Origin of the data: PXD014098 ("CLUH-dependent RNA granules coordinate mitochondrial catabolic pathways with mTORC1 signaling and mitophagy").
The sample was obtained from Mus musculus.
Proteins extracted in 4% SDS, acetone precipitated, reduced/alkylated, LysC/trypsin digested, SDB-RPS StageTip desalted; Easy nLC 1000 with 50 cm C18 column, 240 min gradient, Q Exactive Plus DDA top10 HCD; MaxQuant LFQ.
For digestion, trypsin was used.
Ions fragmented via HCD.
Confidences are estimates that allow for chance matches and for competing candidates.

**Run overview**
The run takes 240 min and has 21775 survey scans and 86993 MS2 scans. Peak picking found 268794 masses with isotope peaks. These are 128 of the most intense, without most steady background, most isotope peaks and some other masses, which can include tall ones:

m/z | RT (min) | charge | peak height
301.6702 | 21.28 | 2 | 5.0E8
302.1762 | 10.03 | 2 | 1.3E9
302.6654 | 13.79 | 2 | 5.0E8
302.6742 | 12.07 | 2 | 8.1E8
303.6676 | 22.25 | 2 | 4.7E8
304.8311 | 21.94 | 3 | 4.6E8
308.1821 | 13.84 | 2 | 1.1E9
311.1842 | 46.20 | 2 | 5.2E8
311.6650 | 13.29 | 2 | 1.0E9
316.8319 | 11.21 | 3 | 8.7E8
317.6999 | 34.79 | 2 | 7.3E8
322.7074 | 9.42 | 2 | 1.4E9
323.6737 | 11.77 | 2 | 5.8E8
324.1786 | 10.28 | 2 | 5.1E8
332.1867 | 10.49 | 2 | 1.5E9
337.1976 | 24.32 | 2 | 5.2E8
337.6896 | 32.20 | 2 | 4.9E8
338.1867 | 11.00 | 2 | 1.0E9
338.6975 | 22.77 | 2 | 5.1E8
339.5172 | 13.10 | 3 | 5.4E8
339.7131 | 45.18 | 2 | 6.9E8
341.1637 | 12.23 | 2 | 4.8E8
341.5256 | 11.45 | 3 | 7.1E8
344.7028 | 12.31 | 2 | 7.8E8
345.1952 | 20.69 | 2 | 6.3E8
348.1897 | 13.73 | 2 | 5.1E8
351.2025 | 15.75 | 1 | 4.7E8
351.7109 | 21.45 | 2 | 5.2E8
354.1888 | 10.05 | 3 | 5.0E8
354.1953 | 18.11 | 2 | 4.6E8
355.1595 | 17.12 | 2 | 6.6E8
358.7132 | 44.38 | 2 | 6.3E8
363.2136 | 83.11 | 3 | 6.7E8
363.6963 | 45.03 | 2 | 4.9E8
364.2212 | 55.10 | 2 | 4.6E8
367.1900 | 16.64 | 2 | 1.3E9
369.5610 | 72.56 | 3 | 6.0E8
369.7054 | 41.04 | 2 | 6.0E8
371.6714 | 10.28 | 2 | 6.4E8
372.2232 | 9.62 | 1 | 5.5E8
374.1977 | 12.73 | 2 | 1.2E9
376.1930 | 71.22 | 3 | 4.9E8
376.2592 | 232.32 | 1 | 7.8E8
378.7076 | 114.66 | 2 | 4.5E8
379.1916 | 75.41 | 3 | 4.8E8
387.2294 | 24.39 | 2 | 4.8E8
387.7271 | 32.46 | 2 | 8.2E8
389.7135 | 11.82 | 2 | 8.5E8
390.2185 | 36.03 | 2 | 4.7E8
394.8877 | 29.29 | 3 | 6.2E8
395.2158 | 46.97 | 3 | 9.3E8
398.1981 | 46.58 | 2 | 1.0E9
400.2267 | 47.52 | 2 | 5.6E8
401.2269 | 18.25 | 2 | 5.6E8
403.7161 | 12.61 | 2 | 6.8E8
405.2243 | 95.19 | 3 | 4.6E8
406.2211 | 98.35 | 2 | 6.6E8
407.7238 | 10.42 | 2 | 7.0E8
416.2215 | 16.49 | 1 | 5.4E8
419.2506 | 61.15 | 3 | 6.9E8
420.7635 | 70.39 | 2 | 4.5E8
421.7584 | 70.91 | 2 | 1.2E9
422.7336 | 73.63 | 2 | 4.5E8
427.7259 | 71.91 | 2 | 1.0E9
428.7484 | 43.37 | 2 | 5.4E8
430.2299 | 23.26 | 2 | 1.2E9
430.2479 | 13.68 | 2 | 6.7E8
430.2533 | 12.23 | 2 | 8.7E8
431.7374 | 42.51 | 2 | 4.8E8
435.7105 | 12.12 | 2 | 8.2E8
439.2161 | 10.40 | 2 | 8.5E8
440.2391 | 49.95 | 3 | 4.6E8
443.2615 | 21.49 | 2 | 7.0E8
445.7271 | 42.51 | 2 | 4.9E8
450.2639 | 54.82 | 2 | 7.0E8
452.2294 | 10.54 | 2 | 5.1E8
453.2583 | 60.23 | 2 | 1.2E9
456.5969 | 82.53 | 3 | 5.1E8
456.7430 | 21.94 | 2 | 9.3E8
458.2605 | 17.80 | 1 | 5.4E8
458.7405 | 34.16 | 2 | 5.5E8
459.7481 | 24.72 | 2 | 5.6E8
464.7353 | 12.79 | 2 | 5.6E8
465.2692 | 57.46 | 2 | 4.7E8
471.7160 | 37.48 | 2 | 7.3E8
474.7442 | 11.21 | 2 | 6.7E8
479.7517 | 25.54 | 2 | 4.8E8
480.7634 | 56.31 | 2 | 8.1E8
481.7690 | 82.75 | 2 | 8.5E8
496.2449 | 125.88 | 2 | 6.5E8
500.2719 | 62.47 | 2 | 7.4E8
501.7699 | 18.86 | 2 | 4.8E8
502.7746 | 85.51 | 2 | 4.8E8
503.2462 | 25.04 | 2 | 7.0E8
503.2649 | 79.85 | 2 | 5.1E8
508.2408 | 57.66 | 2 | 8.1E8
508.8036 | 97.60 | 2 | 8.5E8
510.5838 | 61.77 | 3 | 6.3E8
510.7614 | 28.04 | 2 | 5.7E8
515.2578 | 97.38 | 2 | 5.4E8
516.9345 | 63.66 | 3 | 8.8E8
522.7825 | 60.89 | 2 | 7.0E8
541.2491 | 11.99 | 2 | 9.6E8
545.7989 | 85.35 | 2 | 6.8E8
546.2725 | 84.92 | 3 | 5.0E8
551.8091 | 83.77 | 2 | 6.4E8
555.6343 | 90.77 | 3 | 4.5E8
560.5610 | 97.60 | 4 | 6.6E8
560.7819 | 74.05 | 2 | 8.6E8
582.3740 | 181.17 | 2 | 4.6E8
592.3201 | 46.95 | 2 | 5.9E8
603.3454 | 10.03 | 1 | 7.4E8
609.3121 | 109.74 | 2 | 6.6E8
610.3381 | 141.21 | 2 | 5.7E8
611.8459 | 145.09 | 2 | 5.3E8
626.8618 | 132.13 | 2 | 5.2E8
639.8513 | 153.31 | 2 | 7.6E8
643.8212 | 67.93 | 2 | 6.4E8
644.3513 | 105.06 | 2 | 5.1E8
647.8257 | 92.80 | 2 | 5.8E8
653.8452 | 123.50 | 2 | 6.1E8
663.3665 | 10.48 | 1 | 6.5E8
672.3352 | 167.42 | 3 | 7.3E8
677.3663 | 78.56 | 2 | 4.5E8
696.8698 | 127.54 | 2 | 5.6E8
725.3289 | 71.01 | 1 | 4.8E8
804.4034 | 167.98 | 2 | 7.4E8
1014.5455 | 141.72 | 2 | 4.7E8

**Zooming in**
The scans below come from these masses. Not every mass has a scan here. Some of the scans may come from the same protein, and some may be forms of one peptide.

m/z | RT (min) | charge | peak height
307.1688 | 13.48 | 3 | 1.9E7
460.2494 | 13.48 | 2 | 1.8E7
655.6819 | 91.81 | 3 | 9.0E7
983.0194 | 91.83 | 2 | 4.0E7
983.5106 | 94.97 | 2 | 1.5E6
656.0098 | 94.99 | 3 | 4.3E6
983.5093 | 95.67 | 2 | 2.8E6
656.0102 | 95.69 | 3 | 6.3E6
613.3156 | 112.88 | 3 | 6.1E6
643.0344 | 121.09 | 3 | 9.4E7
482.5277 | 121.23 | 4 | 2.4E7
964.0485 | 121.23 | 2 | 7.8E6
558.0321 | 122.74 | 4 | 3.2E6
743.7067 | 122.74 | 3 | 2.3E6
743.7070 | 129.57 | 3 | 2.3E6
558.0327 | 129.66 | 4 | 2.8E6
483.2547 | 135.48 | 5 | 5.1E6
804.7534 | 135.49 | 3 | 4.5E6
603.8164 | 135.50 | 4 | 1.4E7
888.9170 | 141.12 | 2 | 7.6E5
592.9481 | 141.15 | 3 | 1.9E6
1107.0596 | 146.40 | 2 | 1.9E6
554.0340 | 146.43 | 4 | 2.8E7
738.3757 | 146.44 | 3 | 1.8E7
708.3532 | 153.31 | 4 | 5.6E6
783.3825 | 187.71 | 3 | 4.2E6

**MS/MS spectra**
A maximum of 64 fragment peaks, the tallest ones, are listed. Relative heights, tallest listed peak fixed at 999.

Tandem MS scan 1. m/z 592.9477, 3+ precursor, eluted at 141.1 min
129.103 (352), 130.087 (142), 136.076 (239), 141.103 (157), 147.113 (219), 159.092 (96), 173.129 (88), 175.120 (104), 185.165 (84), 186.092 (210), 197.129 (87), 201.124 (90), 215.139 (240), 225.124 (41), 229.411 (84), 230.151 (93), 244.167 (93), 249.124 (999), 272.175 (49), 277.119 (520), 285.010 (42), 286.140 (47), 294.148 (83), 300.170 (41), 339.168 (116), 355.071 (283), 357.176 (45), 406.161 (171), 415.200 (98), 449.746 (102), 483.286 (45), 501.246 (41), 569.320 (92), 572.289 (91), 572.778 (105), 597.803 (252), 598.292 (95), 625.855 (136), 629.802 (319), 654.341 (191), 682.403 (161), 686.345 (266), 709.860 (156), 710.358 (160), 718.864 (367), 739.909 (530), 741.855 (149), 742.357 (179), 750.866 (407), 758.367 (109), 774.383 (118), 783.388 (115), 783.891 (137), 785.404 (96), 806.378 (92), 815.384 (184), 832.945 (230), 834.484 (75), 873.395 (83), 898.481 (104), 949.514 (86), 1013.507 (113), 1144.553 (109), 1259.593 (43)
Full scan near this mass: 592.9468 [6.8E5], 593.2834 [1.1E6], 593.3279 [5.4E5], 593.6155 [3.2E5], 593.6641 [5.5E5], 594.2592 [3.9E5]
Matches: {"FEELNMDLFRSTM(+15.99)K": 0.99}
From: Endoplasmic reticulum chaperone BiP (Hspa5, P20029)
Interpreted peaks: y1+ at 147.113; y2+ at 294.148; y6+ at 785.404; y7+ at 898.481; y7++ at 449.746; y8+ at 1013.507; y9+ at 1144.553; y9++ at 572.778; y10++ at 629.802; y11++ at 686.345; y12++ at 750.866; y13++ at 815.384; b2+ at 277.119; b3+ at 406.161; b12++ at 742.357; y1-H2O+ at 129.103; y1-NH3+ at 130.087; y2-CH4SO+ at 230.151; y7-CH4SO+ at 834.484; y8-CH4SO+ at 949.514; y10-CH4SO++ at 597.803; y11-CH4SO++ at 654.341; y12-CH4SO++ at 718.864; y12-H2O++ at 741.855; y13-CH4SO++ at 783.388; y13-H2O++ at 806.378; a2+ at 249.124; internal ELN-H2O at 339.168; internal ELN at 357.176; y13-CH4SO++ iso1 at 783.891

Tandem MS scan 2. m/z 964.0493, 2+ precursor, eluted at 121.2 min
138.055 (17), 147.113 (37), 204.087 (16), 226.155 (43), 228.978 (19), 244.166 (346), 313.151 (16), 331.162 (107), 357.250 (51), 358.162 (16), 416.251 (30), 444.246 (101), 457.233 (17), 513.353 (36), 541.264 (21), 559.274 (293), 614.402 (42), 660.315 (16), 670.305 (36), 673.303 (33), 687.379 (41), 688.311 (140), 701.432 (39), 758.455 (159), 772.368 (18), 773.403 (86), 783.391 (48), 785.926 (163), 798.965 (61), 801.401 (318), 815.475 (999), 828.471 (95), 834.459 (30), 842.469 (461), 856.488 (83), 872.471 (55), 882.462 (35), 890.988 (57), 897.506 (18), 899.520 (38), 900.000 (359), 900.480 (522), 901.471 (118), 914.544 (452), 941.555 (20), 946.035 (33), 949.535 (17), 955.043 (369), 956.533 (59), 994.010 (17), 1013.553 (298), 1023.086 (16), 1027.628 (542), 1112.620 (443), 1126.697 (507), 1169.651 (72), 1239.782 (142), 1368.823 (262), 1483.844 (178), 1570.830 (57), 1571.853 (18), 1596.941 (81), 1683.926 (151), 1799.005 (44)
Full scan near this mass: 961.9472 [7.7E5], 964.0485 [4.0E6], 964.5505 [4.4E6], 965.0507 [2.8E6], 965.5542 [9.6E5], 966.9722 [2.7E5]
Matches: {"KSDIDEIVLVGGSTRIPK": 0.99}
From: Endoplasmic reticulum chaperone BiP (Hspa5, P20029)
Interpreted peaks: y1+ at 147.113; y2+ at 244.166; y3+ at 357.250; y4+ at 513.353; y5+ at 614.402; y6+ at 701.432; y7+ at 758.455; y8+ at 815.475; y9+ at 914.544; y10+ at 1027.628; y11+ at 1126.697; y12+ at 1239.782; y13+ at 1368.823; y14+ at 1483.844; y15+ at 1596.941; y15++ at 798.965; y16++ at 856.488; y17+ at 1799.005; y17++ at 900.000; b3+ at 331.162; b4+ at 444.246; b5+ at 559.274; b6+ at 688.311; b7+ at 801.401; b9+ at 1013.553; b10+ at 1112.620; b11+ at 1169.651; b15++ at 785.926; b16+ at 1683.926; b16++ at 842.469; b17++ at 890.988; y2-H2O+ at 226.155; b3-H2O+ at 313.151; b5-H2O+ at 541.264; b6-H2O+ at 670.305; b7-H2O+ at 783.391; b8-H2O+ at 882.462; a4+ at 416.251; a7+ at 773.403; parent-H2O++ at 955.043; internal IDE at 358.162; internal DEIV at 457.233

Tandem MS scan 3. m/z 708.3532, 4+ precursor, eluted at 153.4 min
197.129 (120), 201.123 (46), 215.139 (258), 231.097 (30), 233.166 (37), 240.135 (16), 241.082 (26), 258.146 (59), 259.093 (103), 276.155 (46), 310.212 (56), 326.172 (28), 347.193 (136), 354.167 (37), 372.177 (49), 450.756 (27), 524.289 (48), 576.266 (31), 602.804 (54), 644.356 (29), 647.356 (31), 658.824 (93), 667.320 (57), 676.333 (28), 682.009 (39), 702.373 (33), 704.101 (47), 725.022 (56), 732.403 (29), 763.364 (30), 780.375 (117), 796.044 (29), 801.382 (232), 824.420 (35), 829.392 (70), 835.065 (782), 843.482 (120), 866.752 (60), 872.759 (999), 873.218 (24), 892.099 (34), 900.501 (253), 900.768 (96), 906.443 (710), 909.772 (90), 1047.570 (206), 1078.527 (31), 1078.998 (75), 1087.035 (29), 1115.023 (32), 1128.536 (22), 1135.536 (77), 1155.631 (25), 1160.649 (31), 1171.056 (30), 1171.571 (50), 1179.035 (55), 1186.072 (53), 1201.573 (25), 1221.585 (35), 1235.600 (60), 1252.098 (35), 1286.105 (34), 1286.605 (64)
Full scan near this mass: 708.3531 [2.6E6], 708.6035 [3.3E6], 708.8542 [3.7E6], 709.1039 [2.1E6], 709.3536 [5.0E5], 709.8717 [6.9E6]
Matches: {"ITITNDQ(+0.98)NRLTPEEIERMVNDAEK": 0.45, "ITITNDQN(+0.98)RLTPEEIERMVNDAEK": 0.40, "ITITN(+0.98)DQNRLTPEEIERMVNDAEK": 0.10}
Too few site-determining ions to place the modification firmly.
From: Endoplasmic reticulum chaperone BiP (Hspa5, P20029)
Interpreted peaks, taking the likeliest candidate: y2+ at 276.155; y3+ at 347.193; y5+ at 576.266; y10++ at 602.804; y11++ at 667.320; y13++ at 780.375; y17+++ at 682.009; y18++ at 1087.035; y18+++ at 725.022; y19+++ at 763.364; y20++ at 1201.573; y20+++ at 801.382; y21++ at 1252.098; y21+++ at 835.065; y22+++ at 872.759; y23+++ at 906.443; b2+ at 215.139; b18++ at 1078.527; y2-H2O+ at 258.146; y19-H2O++ at 1135.536; b2-H2O+ at 197.129; b3-H2O+ at 310.212; parent-NH3++++ at 704.101; internal EE-CO at 231.097; internal EE-H2O at 241.082; internal EE at 259.093; internal EEI-H2O at 354.167; internal EEI at 372.177

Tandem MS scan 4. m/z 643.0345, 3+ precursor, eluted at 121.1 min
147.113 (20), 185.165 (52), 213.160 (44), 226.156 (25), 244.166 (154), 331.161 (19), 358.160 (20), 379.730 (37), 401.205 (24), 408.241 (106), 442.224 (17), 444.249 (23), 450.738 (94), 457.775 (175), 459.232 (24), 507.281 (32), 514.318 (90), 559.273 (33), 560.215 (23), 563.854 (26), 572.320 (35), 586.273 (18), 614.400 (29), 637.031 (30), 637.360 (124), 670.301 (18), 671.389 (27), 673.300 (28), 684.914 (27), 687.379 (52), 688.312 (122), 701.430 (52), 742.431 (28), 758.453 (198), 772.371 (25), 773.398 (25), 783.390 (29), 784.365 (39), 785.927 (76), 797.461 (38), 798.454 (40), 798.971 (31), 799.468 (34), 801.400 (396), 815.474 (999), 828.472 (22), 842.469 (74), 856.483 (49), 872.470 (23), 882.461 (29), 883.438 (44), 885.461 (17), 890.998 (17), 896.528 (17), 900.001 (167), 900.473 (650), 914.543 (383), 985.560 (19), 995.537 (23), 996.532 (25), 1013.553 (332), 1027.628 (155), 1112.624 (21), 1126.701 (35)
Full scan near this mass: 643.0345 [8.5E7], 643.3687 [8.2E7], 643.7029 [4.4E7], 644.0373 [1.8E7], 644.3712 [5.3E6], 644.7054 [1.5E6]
The same neutral mass as scan 2, at another charge and at about the same time. The peaks in common include scan 2's y7+, y8+, y9+, y10+, y11+, y15++, y16++ and y17++.
Matches: {"KSDIDEIVLVGGSTRIPK": 0.99}
From: Endoplasmic reticulum chaperone BiP (Hspa5, P20029)
Interpreted peaks: y1+ at 147.113; y2+ at 244.166; y5+ at 614.400; y6+ at 701.430; y7+ at 758.453; y7++ at 379.730; y8+ at 815.474; y8++ at 408.241; y9+ at 914.543; y9++ at 457.775; y10+ at 1027.628; y10++ at 514.318; y11+ at 1126.701; y11++ at 563.854; y13++ at 684.914; y14++ at 742.431; y15++ at 798.971; y16++ at 856.483; y17++ at 900.001; b3+ at 331.161; b4+ at 444.249; b5+ at 559.273; b6+ at 688.312; b7+ at 801.400; b7++ at 401.205; b8+ at 900.473; b8++ at 450.738; b9+ at 1013.553; b9++ at 507.281; b10+ at 1112.624; b15++ at 785.927; b16++ at 842.469; b17++ at 890.998; y2-H2O+ at 226.156; y8-H2O+ at 797.461; y8-NH3+ at 798.454; y9-H2O+ at 896.528; b6-H2O+ at 670.301; b7-H2O+ at 783.390; b8-H2O+ at 882.461; b8-NH3+ at 883.438; b8-NH3++ at 442.224; b9-H2O+ at 995.537; b9-NH3+ at 996.532; a8+ at 872.470; a9+ at 985.560; parent-H2O+++ at 637.031; parent-NH3+++ at 637.360; internal IV-CO at 185.165; internal IV at 213.160; internal IDE at 358.160; y15++ iso1 at 799.468

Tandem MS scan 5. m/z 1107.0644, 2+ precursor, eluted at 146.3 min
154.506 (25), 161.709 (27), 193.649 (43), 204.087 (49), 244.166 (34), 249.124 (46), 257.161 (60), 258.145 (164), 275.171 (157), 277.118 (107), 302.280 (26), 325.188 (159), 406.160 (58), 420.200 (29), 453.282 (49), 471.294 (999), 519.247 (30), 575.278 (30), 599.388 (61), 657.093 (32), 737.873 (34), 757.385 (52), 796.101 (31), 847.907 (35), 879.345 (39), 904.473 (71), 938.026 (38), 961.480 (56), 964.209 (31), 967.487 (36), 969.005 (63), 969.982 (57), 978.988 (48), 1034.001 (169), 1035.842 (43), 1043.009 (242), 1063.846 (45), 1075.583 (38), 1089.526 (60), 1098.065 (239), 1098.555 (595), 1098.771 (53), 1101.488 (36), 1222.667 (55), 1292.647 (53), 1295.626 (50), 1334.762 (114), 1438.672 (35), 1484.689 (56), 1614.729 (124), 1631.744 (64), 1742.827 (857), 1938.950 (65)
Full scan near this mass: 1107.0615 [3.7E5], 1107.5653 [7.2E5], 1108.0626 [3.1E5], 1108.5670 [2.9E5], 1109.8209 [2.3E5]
Relative to scan 1, this peptide measures about 436.29 Da heavier. Recurring here: that scan's b2+ and b3+. Moved by the same mass, divided by the ion's charge: that scan's y7+ to 1334.762 (y11+ here), y11++ to 904.473 (y15++ here), y12++ to 969.005 (y16++ here).
Matches: {"FEELNMDLFRSTMKPVQK": 0.99}
From: Endoplasmic reticulum chaperone BiP (Hspa5, P20029)
Interpreted peaks: y2+ at 275.171; y4+ at 471.294; y5+ at 599.388; y11+ at 1334.762; y15++ at 904.473; y16++ at 969.005; b2+ at 277.118; b3+ at 406.160; b4+ at 519.247; b13+ at 1614.729; b14+ at 1742.827; b16+ at 1938.950; b16++ at 969.982; b17++ at 1034.001; y2-H2O+ at 257.161; y2-NH3+ at 258.145; y4-H2O+ at 453.282; a2+ at 249.124; parent-H2O++ at 1098.065; parent-NH3++ at 1098.555; internal PVQ at 325.188

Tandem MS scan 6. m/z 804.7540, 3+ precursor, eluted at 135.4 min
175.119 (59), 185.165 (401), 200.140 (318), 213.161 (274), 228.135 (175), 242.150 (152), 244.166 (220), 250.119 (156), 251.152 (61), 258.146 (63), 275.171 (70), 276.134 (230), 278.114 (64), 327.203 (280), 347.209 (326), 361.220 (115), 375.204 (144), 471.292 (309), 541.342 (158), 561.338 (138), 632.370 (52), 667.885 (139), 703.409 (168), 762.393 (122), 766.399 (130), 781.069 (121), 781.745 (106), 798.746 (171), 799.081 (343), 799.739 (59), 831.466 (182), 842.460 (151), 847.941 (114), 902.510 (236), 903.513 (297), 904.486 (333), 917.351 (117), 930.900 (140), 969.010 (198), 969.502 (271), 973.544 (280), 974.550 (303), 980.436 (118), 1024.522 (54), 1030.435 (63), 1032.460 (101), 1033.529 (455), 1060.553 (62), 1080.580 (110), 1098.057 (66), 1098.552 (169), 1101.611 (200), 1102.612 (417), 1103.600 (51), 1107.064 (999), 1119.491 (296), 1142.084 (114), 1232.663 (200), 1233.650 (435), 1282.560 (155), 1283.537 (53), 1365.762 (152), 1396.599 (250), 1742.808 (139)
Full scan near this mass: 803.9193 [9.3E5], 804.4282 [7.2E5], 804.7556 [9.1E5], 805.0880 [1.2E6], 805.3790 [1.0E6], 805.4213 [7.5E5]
Compared with scan 5, this peptide measures about 199.13 Da heavier. The peaks in common include scan 5's y2+, y4+, y15++ and y16++.
Matches: {"AKFEELNMDLFRSTMKPVQK": 0.90}
From: Endoplasmic reticulum chaperone BiP (Hspa5, P20029)
Interpreted peaks: y2+ at 275.171; y4+ at 471.292; y7+ at 831.466; y11++ at 667.885; y14++ at 847.941; y15++ at 904.486; y16++ at 969.010; y17++ at 1033.529; y18++ at 1107.064; y19+++ at 781.069; b2+ at 200.140; b3+ at 347.209; y2-NH3+ at 258.146; y17-H2O++ at 1024.522; y18-H2O++ at 1098.057; y18-NH3++ at 1098.552; b18-H2O++ at 1060.553; parent-H2O+++ at 798.746; parent-NH3+++ at 799.081

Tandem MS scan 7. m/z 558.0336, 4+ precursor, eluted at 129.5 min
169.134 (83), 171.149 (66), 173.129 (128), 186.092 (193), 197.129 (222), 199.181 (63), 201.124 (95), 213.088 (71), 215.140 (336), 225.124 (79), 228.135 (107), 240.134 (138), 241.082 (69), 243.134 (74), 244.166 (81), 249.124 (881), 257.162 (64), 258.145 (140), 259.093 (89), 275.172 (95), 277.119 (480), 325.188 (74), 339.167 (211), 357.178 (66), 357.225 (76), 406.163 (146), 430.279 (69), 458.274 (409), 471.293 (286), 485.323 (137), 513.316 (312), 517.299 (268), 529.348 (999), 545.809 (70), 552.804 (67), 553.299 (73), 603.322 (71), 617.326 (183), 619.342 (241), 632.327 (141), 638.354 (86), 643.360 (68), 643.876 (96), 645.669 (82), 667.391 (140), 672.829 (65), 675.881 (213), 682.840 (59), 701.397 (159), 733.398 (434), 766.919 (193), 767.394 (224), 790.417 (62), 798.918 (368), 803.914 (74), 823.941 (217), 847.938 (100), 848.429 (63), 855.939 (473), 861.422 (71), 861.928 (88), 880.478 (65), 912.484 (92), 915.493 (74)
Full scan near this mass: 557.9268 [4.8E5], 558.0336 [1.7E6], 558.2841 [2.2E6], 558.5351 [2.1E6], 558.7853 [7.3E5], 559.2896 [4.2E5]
Against scan 5, this peptide measures about 15.99 Da heavier. Recurring here: scan 5's b2+, b3+, y2+ and y4+. Moved by the same mass, divided by the ion's charge: that scan's y15++ to 912.484.
Matches: {"FEELNMDLFRSTM(+15.99)KPVQK": 0.99}
From: Endoplasmic reticulum chaperone BiP (Hspa5, P20029)
Interpreted peaks: y2+ at 275.172; y4+ at 471.293; y9++ at 545.809; y10++ at 619.342; y11++ at 675.881; y12++ at 733.398; y13++ at 798.918; y14++ at 855.939; y15++ at 912.484; b2+ at 277.119; b3+ at 406.163; y2-H2O+ at 257.162; y2-NH3+ at 258.145; y12-CH4SO++ at 701.397; y13-CH4SO++ at 766.919; y14-CH4SO++ at 823.941; y15-CH4SO++ at 880.478; a2+ at 249.124; internal PVQ at 325.188; internal ELN-H2O at 339.167; internal ELN at 357.178

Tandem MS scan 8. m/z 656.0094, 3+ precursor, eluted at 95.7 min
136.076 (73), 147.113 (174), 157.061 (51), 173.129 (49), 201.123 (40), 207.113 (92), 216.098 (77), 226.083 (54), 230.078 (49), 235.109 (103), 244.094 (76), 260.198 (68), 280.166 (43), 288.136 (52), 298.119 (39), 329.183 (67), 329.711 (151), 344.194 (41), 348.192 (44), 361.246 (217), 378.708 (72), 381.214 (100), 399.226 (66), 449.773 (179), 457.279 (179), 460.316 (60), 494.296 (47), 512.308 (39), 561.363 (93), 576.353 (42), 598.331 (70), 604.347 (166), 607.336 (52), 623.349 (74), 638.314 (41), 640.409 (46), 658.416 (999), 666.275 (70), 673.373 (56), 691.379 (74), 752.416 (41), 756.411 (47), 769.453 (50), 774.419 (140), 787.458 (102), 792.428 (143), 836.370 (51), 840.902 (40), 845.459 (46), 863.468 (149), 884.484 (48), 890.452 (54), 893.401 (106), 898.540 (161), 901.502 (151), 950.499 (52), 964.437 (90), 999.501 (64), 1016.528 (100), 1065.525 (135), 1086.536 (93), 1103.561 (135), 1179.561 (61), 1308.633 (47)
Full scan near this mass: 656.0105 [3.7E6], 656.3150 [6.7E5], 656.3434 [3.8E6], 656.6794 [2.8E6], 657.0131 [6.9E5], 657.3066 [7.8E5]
Matches: {"KSQIFSTASDNQ(+0.98)PTVTIK": 0.98}
From: Endoplasmic reticulum chaperone BiP (Hspa5, P20029)
Interpreted peaks: y1+ at 147.113; y2+ at 260.198; y3+ at 361.246; y4+ at 460.316; y5+ at 561.363; y6+ at 658.416; y6++ at 329.711; y7+ at 787.458; y8+ at 901.502; y9+ at 1016.528; y10+ at 1103.561; b3+ at 344.194; b4+ at 457.279; b5+ at 604.347; b6+ at 691.379; b7+ at 792.428; b8+ at 863.468; b9+ at 950.499; b10+ at 1065.525; b11+ at 1179.561; y6-H2O+ at 640.409; y7-H2O+ at 769.453; y8-NH3+ at 884.484; y9-NH3+ at 999.501; y10-NH3+ at 1086.536; b6-H2O+ at 673.373; b7-H2O+ at 774.419; b8-H2O+ at 845.459; a5+ at 576.353; internal TV-CO at 173.129; internal TV at 201.123; internal FS-CO at 207.113; internal SQ at 216.098; internal DN at 230.078; internal FS at 235.109; internal NQ(+0.98) at 244.094; internal SQI at 329.183; internal IFS at 348.192; internal PTVT at 399.226; internal PTVTI at 512.308

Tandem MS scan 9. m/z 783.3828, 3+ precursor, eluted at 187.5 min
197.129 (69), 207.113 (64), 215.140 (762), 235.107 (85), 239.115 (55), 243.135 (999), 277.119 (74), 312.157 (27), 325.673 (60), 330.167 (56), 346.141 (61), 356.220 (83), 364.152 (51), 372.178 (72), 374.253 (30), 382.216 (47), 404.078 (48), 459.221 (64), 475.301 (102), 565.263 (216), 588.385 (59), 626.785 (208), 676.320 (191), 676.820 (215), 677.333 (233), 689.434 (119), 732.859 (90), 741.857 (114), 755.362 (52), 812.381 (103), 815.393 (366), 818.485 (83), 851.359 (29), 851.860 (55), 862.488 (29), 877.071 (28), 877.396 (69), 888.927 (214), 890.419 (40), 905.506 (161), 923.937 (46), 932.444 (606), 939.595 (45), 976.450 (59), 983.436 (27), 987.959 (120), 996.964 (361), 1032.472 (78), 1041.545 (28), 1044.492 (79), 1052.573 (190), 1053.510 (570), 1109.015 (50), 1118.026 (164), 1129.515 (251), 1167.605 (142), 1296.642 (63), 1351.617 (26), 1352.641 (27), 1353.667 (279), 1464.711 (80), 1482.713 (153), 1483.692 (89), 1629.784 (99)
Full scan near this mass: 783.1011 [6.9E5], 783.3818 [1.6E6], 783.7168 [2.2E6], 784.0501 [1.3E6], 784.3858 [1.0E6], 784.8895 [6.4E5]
Matches: {"IEIESFFEGEDFSETLTRAK": 0.99}
From: Endoplasmic reticulum chaperone BiP (Hspa5, P20029)
Interpreted peaks: y3+ at 374.253; y4+ at 475.301; y5+ at 588.385; y6+ at 689.434; y7+ at 818.485; y8+ at 905.506; y9+ at 1052.573; y10+ at 1167.605; y11+ at 1296.642; y12+ at 1353.667; y12++ at 677.333; y13+ at 1482.713; y13++ at 741.857; y14+ at 1629.784; y14++ at 815.393; y15++ at 888.927; y16++ at 932.444; y17++ at 996.964; y18++ at 1053.510; y19++ at 1118.026; b2+ at 243.135; b3+ at 356.220; y13-H2O+ at 1464.711; y13-H2O++ at 732.859; y16-NH3++ at 923.937; y17-H2O++ at 987.959; y18-H2O++ at 1044.492; y19-H2O++ at 1109.015; a2+ at 215.140; internal SF-CO at 207.113; internal SF at 235.107; internal FE at 277.119; internal IES-H2O at 312.157; internal IES at 330.167; internal ESF-H2O at 346.141; internal ESF at 364.152; internal EIE at 372.178

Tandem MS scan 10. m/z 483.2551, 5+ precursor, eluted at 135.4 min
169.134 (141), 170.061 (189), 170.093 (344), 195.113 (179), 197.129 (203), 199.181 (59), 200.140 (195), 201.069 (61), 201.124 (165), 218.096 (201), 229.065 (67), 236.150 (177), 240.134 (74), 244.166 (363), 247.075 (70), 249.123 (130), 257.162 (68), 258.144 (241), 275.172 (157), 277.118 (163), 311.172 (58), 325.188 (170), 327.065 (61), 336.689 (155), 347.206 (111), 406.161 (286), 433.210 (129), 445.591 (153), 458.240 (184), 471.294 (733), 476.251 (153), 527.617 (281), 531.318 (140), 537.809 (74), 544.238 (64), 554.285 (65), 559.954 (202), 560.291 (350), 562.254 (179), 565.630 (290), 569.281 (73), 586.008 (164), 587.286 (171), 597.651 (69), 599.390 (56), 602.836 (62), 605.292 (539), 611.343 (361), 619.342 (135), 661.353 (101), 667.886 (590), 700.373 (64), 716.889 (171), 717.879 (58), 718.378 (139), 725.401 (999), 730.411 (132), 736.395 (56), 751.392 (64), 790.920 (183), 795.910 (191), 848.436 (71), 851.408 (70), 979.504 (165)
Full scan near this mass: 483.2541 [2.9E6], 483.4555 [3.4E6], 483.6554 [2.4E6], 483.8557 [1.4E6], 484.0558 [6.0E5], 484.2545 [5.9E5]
The same neutral mass as scan 6, in a different charge state and at about the same time. The peaks in common include scan 6's b2+, b3+, y2+, y4+ and y11++.
Matches: {"AKFEELNMDLFRSTMKPVQK": 0.99}
From: Endoplasmic reticulum chaperone BiP (Hspa5, P20029)
Interpreted peaks: y2+ at 275.172; y4+ at 471.294; y4++ at 236.150; y5+ at 599.390; y9++ at 537.809; y10++ at 611.343; y11++ at 667.886; y11+++ at 445.591; y12++ at 725.401; y13++ at 790.920; y13+++ at 527.617; y14+++ at 565.630; b2+ at 200.140; b3+ at 347.206; b4+ at 476.251; b5+ at 605.292; b6+ at 718.378; y2-H2O+ at 257.162; y2-NH3+ at 258.144; y10-NH3++ at 602.836; y12-NH3++ at 716.889; b4-H2O+ at 458.240; b5-H2O+ at 587.286; b6-H2O+ at 700.373; internal PV-CO at 169.134; internal PV at 197.129; internal MD at 247.075; internal FE-CO at 249.123; internal FE at 277.118; internal PVQ at 325.188; internal FEE at 406.161

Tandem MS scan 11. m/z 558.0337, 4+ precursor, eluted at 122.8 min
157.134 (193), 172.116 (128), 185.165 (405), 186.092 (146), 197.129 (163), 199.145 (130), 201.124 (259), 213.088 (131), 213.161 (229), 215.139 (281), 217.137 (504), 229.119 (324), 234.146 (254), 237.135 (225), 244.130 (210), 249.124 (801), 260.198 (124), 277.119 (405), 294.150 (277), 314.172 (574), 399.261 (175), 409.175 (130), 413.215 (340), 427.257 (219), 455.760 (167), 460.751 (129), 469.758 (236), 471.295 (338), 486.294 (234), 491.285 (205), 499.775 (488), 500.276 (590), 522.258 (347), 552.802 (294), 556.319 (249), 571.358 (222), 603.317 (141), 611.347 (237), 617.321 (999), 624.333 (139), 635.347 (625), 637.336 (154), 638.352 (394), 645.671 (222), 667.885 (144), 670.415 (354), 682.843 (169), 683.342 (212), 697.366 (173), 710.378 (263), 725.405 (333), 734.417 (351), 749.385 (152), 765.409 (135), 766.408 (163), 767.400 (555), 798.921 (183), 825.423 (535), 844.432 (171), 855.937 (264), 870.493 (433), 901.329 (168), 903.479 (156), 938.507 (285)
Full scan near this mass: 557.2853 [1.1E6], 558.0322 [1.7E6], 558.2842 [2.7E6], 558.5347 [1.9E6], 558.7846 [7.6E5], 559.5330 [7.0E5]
Same precursor as scan 7, but 7 min earlier. A modification may sit on another residue here, which would move the fragments between the two sites. The peaks in common include scan 7's b2+, y4+, y13++ and y14++.
Matches: {"FEELNM(+15.99)DLFRSTMKPVQK": 0.90}
From: Endoplasmic reticulum chaperone BiP (Hspa5, P20029)
Interpreted peaks: y4+ at 471.295; y10++ at 611.347; y11++ at 667.885; y12++ at 725.405; y13++ at 798.921; y14++ at 855.937; b2+ at 277.119; y15-H2O++ at 903.479; a2+ at 249.124
Another precursor seems to contribute: GTGRIPDQLVILDM(+15.99)K, charge 3, m/z 557.98; its peaks: y2+ at 294.150; y3+ at 409.175; y4+ at 522.258; y5+ at 635.347; b7+ at 697.366; y6+ at 734.417; b8+ at 825.423; b9+ at 938.507

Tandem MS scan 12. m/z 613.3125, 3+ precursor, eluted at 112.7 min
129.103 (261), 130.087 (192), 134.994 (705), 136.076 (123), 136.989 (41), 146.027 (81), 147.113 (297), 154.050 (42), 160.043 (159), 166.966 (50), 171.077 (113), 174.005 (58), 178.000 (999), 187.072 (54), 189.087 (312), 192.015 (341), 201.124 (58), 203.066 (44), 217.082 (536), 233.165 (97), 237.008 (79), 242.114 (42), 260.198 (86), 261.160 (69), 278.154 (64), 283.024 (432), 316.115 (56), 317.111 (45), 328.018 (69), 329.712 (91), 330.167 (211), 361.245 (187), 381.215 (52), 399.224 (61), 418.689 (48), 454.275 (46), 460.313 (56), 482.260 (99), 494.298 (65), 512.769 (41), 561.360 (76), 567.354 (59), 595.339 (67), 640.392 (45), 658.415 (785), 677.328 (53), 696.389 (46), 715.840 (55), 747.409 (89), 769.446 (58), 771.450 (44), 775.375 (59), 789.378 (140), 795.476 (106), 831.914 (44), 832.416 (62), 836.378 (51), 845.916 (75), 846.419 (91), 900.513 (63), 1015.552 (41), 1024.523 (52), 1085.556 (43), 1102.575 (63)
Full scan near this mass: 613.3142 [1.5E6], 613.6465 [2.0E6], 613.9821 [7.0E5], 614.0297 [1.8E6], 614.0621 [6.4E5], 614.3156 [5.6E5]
Against scan 8, this peptide measures about 128.09 Da lighter. Recurring here: that scan's y1+, y2+, y3+, y4+, y5+, y6+ and y6++.
Matches: {"SQ(+0.98)IFSTASDNQPTVTIK": 0.98}
From: Endoplasmic reticulum chaperone BiP (Hspa5, P20029)
Interpreted peaks: y1+ at 147.113; y2+ at 260.198; y3+ at 361.245; y4+ at 460.313; y5+ at 561.360; y6+ at 658.415; y6++ at 329.712; y8+ at 900.513; y9+ at 1015.552; y10+ at 1102.575; b2+ at 217.082; b3+ at 330.167; y1-H2O+ at 129.103; y1-NH3+ at 130.087; y7-NH3+ at 769.446; y10-NH3+ at 1085.556; a2+ at 189.087; internal SDN at 317.111; internal PTVT at 399.224

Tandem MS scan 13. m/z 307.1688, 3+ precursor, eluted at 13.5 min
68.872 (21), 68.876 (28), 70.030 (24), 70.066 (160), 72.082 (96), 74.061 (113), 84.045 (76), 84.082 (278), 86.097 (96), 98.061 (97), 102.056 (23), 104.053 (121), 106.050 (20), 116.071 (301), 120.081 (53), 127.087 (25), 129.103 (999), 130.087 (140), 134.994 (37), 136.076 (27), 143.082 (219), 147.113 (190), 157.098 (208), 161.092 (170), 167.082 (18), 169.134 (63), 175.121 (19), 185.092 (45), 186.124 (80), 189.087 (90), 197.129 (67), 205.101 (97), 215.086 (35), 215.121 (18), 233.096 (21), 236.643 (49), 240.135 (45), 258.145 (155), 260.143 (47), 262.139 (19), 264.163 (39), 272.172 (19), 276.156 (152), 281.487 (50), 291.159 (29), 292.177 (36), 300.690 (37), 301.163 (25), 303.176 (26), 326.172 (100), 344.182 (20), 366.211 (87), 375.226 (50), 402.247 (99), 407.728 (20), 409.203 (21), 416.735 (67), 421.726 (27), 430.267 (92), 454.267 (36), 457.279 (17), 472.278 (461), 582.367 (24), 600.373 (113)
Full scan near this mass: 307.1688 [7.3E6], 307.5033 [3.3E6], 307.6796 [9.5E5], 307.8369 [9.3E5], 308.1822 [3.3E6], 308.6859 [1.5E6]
Matches: {"STMKPVQ(+0.98)K": 0.99}
From: Endoplasmic reticulum chaperone BiP (Hspa5, P20029)
Interpreted peaks: y1+ at 147.113; y1++ at 74.061; y2+ at 276.156; y3+ at 375.226; y4+ at 472.278; y4++ at 236.643; y5+ at 600.373; y5++ at 300.690; y6++ at 366.211; y7++ at 416.735; b2+ at 189.087; y1-H2O+ at 129.103; y1-NH3+ at 130.087; y2-H2O+ at 258.145; y4-H2O+ at 454.267; y5-NH3++ at 292.177; y7-H2O++ at 407.728; a2+ at 161.092; parent-H2O+++ at 301.163; internal PVQ(+0.98) at 326.172; P immonium at 70.066; V immonium at 72.082; K-NH3 immonium at 84.082; M immonium at 104.053

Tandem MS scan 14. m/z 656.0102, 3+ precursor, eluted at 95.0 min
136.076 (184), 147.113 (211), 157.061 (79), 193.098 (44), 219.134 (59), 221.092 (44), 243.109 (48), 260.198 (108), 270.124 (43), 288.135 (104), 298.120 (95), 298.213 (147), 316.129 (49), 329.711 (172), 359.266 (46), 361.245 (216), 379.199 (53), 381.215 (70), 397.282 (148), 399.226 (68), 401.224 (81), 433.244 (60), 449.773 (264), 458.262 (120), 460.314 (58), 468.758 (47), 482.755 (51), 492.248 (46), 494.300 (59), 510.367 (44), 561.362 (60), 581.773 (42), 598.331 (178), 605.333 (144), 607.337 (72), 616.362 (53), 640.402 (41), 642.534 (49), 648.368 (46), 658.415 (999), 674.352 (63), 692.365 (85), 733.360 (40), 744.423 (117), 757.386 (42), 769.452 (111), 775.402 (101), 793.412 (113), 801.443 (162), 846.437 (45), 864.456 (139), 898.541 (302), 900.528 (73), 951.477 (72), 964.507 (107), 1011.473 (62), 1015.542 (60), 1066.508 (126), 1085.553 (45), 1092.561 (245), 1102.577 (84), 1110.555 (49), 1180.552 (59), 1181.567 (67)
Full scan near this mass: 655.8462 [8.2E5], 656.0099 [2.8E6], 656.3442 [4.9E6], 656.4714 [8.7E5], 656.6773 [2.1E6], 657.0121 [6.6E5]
The same precursor as scan 8. A modification may sit on another residue here, which would move the fragments between the two sites. The peaks in common include that scan's y1+, y2+, y3+, y4+, y5+, y6+ and y6++.
Matches: {"KSQ(+0.98)IFSTASDNQPTVTIK": 0.95}
From: Endoplasmic reticulum chaperone BiP (Hspa5, P20029)
Interpreted peaks: y1+ at 147.113; y2+ at 260.198; y3+ at 361.245; y4+ at 460.314; y5+ at 561.362; y6+ at 658.415; y6++ at 329.711; y9+ at 1015.542; y10+ at 1102.577; b4+ at 458.262; b5+ at 605.333; b6+ at 692.365; b7+ at 793.412; b8+ at 864.456; b9+ at 951.477; b10+ at 1066.508; b11+ at 1180.552; y6-H2O+ at 640.402; y7-NH3+ at 769.452; y10-NH3+ at 1085.553; b6-H2O+ at 674.352; b7-H2O+ at 775.402; b8-H2O+ at 846.437; b11-H2O++ at 581.773; internal NQ at 243.109; internal PTVT at 399.226

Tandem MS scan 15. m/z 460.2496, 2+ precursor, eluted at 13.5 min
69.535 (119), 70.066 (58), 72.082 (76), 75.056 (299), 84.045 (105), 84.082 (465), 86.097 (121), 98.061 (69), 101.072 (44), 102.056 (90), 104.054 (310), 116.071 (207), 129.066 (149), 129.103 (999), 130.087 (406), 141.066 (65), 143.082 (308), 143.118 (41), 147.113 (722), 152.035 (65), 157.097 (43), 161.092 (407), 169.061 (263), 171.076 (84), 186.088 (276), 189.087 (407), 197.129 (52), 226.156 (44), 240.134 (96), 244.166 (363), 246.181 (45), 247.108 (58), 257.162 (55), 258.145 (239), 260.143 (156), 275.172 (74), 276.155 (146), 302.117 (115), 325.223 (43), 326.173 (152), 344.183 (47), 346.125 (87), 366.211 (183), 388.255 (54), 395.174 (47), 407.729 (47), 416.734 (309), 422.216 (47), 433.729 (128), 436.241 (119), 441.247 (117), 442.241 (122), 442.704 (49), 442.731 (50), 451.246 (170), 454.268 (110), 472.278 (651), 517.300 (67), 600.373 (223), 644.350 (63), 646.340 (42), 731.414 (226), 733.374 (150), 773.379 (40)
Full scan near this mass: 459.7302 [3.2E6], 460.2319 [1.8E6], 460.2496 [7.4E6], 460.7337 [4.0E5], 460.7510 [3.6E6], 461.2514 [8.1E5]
The same neutral mass as scan 13, at another charge and at about the same time. Recurring here: scan 13's b2+, y1+, y2+, y4+, y5+, y6++ and y7++.
Matches: {"STMKPVQ(+0.98)K": 0.95}
From: Endoplasmic reticulum chaperone BiP (Hspa5, P20029)
Interpreted peaks: y1+ at 147.113; y2+ at 276.155; y4+ at 472.278; y5+ at 600.373; y6+ at 731.414; y6++ at 366.211; y7++ at 416.734; b2+ at 189.087; b6+ at 644.350; y1-H2O+ at 129.103; y1-NH3+ at 130.087; y2-H2O+ at 258.145; y4-H2O+ at 454.268; y7-H2O++ at 407.729; b2-H2O+ at 171.076; b3-H2O+ at 302.117; a2+ at 161.092; parent-H2O++ at 451.246; internal PV at 197.129; internal KP at 226.156; internal MK at 260.143; internal KPV at 325.223; internal PVQ(+0.98) at 326.173; P immonium at 70.066; V immonium at 72.082; K-NH3 immonium at 84.082; M immonium at 104.054

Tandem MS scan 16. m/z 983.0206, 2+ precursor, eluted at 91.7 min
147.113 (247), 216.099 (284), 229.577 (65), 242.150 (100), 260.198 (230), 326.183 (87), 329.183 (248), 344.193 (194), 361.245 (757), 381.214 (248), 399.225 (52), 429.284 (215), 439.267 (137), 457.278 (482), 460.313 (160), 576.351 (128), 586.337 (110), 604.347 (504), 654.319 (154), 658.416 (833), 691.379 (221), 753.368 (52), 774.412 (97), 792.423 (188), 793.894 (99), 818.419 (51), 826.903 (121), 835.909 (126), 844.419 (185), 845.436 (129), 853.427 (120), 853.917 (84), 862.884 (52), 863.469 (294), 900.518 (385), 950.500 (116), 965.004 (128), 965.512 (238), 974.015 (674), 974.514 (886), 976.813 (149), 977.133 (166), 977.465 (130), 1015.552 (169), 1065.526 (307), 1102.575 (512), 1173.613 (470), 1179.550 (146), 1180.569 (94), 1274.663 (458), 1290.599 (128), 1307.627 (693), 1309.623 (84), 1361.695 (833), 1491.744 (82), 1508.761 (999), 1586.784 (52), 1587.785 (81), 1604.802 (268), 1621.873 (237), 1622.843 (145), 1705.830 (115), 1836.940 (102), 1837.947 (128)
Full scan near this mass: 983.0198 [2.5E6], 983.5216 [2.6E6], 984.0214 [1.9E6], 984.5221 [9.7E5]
Compared with scan 8, the neutral mass is about 0.98 Da lighter. Shared peaks include that scan's b8+, b9+, b10+, y1+, y2+, y3+, y4+ and y6+. Moved by the same mass: that scan's y8+ to 900.518, y9+ to 1015.552, y10+ to 1102.575.
Matches: {"KSQIFSTASDNQPTVTIK": 0.99}
From: Endoplasmic reticulum chaperone BiP (Hspa5, P20029)
Interpreted peaks: y1+ at 147.113; y2+ at 260.198; y3+ at 361.245; y4+ at 460.313; y6+ at 658.416; y8+ at 900.518; y9+ at 1015.552; y10+ at 1102.575; y11+ at 1173.613; y12+ at 1274.663; y13+ at 1361.695; y14+ at 1508.761; y17+ at 1836.940; b3+ at 344.193; b4+ at 457.278; b5+ at 604.347; b6+ at 691.379; b7+ at 792.423; b8+ at 863.469; b9+ at 950.500; b10+ at 1065.526; b12+ at 1307.627; b12++ at 654.319; b14++ at 753.368; b15+ at 1604.802; b16+ at 1705.830; b16++ at 853.427; y14-NH3+ at 1491.744; b3-H2O+ at 326.183; b4-H2O+ at 439.267; b5-H2O+ at 586.337; b7-H2O+ at 774.412; b12-NH3+ at 1290.599; b15-H2O+ at 1586.784; b15-NH3+ at 1587.785; b15-H2O++ at 793.894; b16-H2O++ at 844.419; a4+ at 429.284; a5+ at 576.351; parent-H2O++ at 974.015; parent-NH3++ at 974.514; internal SQ at 216.099; internal QI at 242.150; internal SQI at 329.183; internal PTVT at 399.225; y17+ iso1 at 1837.947

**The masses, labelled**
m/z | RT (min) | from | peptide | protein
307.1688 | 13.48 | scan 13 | STMKPVQ(+0.98)K | Hspa5
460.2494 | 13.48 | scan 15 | STMKPVQ(+0.98)K | Hspa5
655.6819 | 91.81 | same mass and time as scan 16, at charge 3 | KSQIFSTASDNQPTVTIK | Hspa5
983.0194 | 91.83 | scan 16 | KSQIFSTASDNQPTVTIK | Hspa5
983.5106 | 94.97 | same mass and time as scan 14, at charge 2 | KSQ(+0.98)IFSTASDNQPTVTIK | Hspa5
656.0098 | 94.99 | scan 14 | KSQ(+0.98)IFSTASDNQPTVTIK | Hspa5
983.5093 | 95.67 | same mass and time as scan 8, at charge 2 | KSQIFSTASDNQ(+0.98)PTVTIK | Hspa5
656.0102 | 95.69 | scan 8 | KSQIFSTASDNQ(+0.98)PTVTIK | Hspa5
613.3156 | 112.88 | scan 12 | SQ(+0.98)IFSTASDNQPTVTIK | Hspa5
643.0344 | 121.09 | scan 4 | KSDIDEIVLVGGSTRIPK | Hspa5
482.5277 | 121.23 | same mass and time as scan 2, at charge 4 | KSDIDEIVLVGGSTRIPK | Hspa5
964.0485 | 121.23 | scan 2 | KSDIDEIVLVGGSTRIPK | Hspa5
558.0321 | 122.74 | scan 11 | FEELNM(+15.99)DLFRSTMKPVQK | Hspa5
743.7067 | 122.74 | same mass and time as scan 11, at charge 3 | FEELNM(+15.99)DLFRSTMKPVQK | Hspa5
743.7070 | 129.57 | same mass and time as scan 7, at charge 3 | FEELNMDLFRSTM(+15.99)KPVQK | Hspa5
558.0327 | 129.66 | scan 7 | FEELNMDLFRSTM(+15.99)KPVQK | Hspa5
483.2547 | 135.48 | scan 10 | AKFEELNMDLFRSTMKPVQK | Hspa5
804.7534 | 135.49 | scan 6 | AKFEELNMDLFRSTMKPVQK | Hspa5
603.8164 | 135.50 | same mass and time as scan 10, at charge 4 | AKFEELNMDLFRSTMKPVQK | Hspa5
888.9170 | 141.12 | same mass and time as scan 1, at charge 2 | FEELNMDLFRSTM(+15.99)K | Hspa5
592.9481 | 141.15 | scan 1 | FEELNMDLFRSTM(+15.99)K | Hspa5
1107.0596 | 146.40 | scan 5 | FEELNMDLFRSTMKPVQK | Hspa5
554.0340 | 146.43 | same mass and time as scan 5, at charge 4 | FEELNMDLFRSTMKPVQK | Hspa5
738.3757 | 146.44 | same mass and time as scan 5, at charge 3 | FEELNMDLFRSTMKPVQK | Hspa5
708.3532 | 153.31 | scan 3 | ITITNDQ(+0.98)NRLTPEEIERMVNDAEK (site uncertain) | Hspa5
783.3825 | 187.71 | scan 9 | IEIESFFEGEDFSETLTRAK | Hspa5

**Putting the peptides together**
- Scans 1, 2, 3, 4, 5, 6, 7, 8, 9, 10, 11, 12, 13, 14, 15 and 16: 9 peptides of Endoplasmic reticulum chaperone BiP (Hspa5, P20029). These scans cover residues 308-345, 354-371, 448-465 and 525-548 of its 655 residues.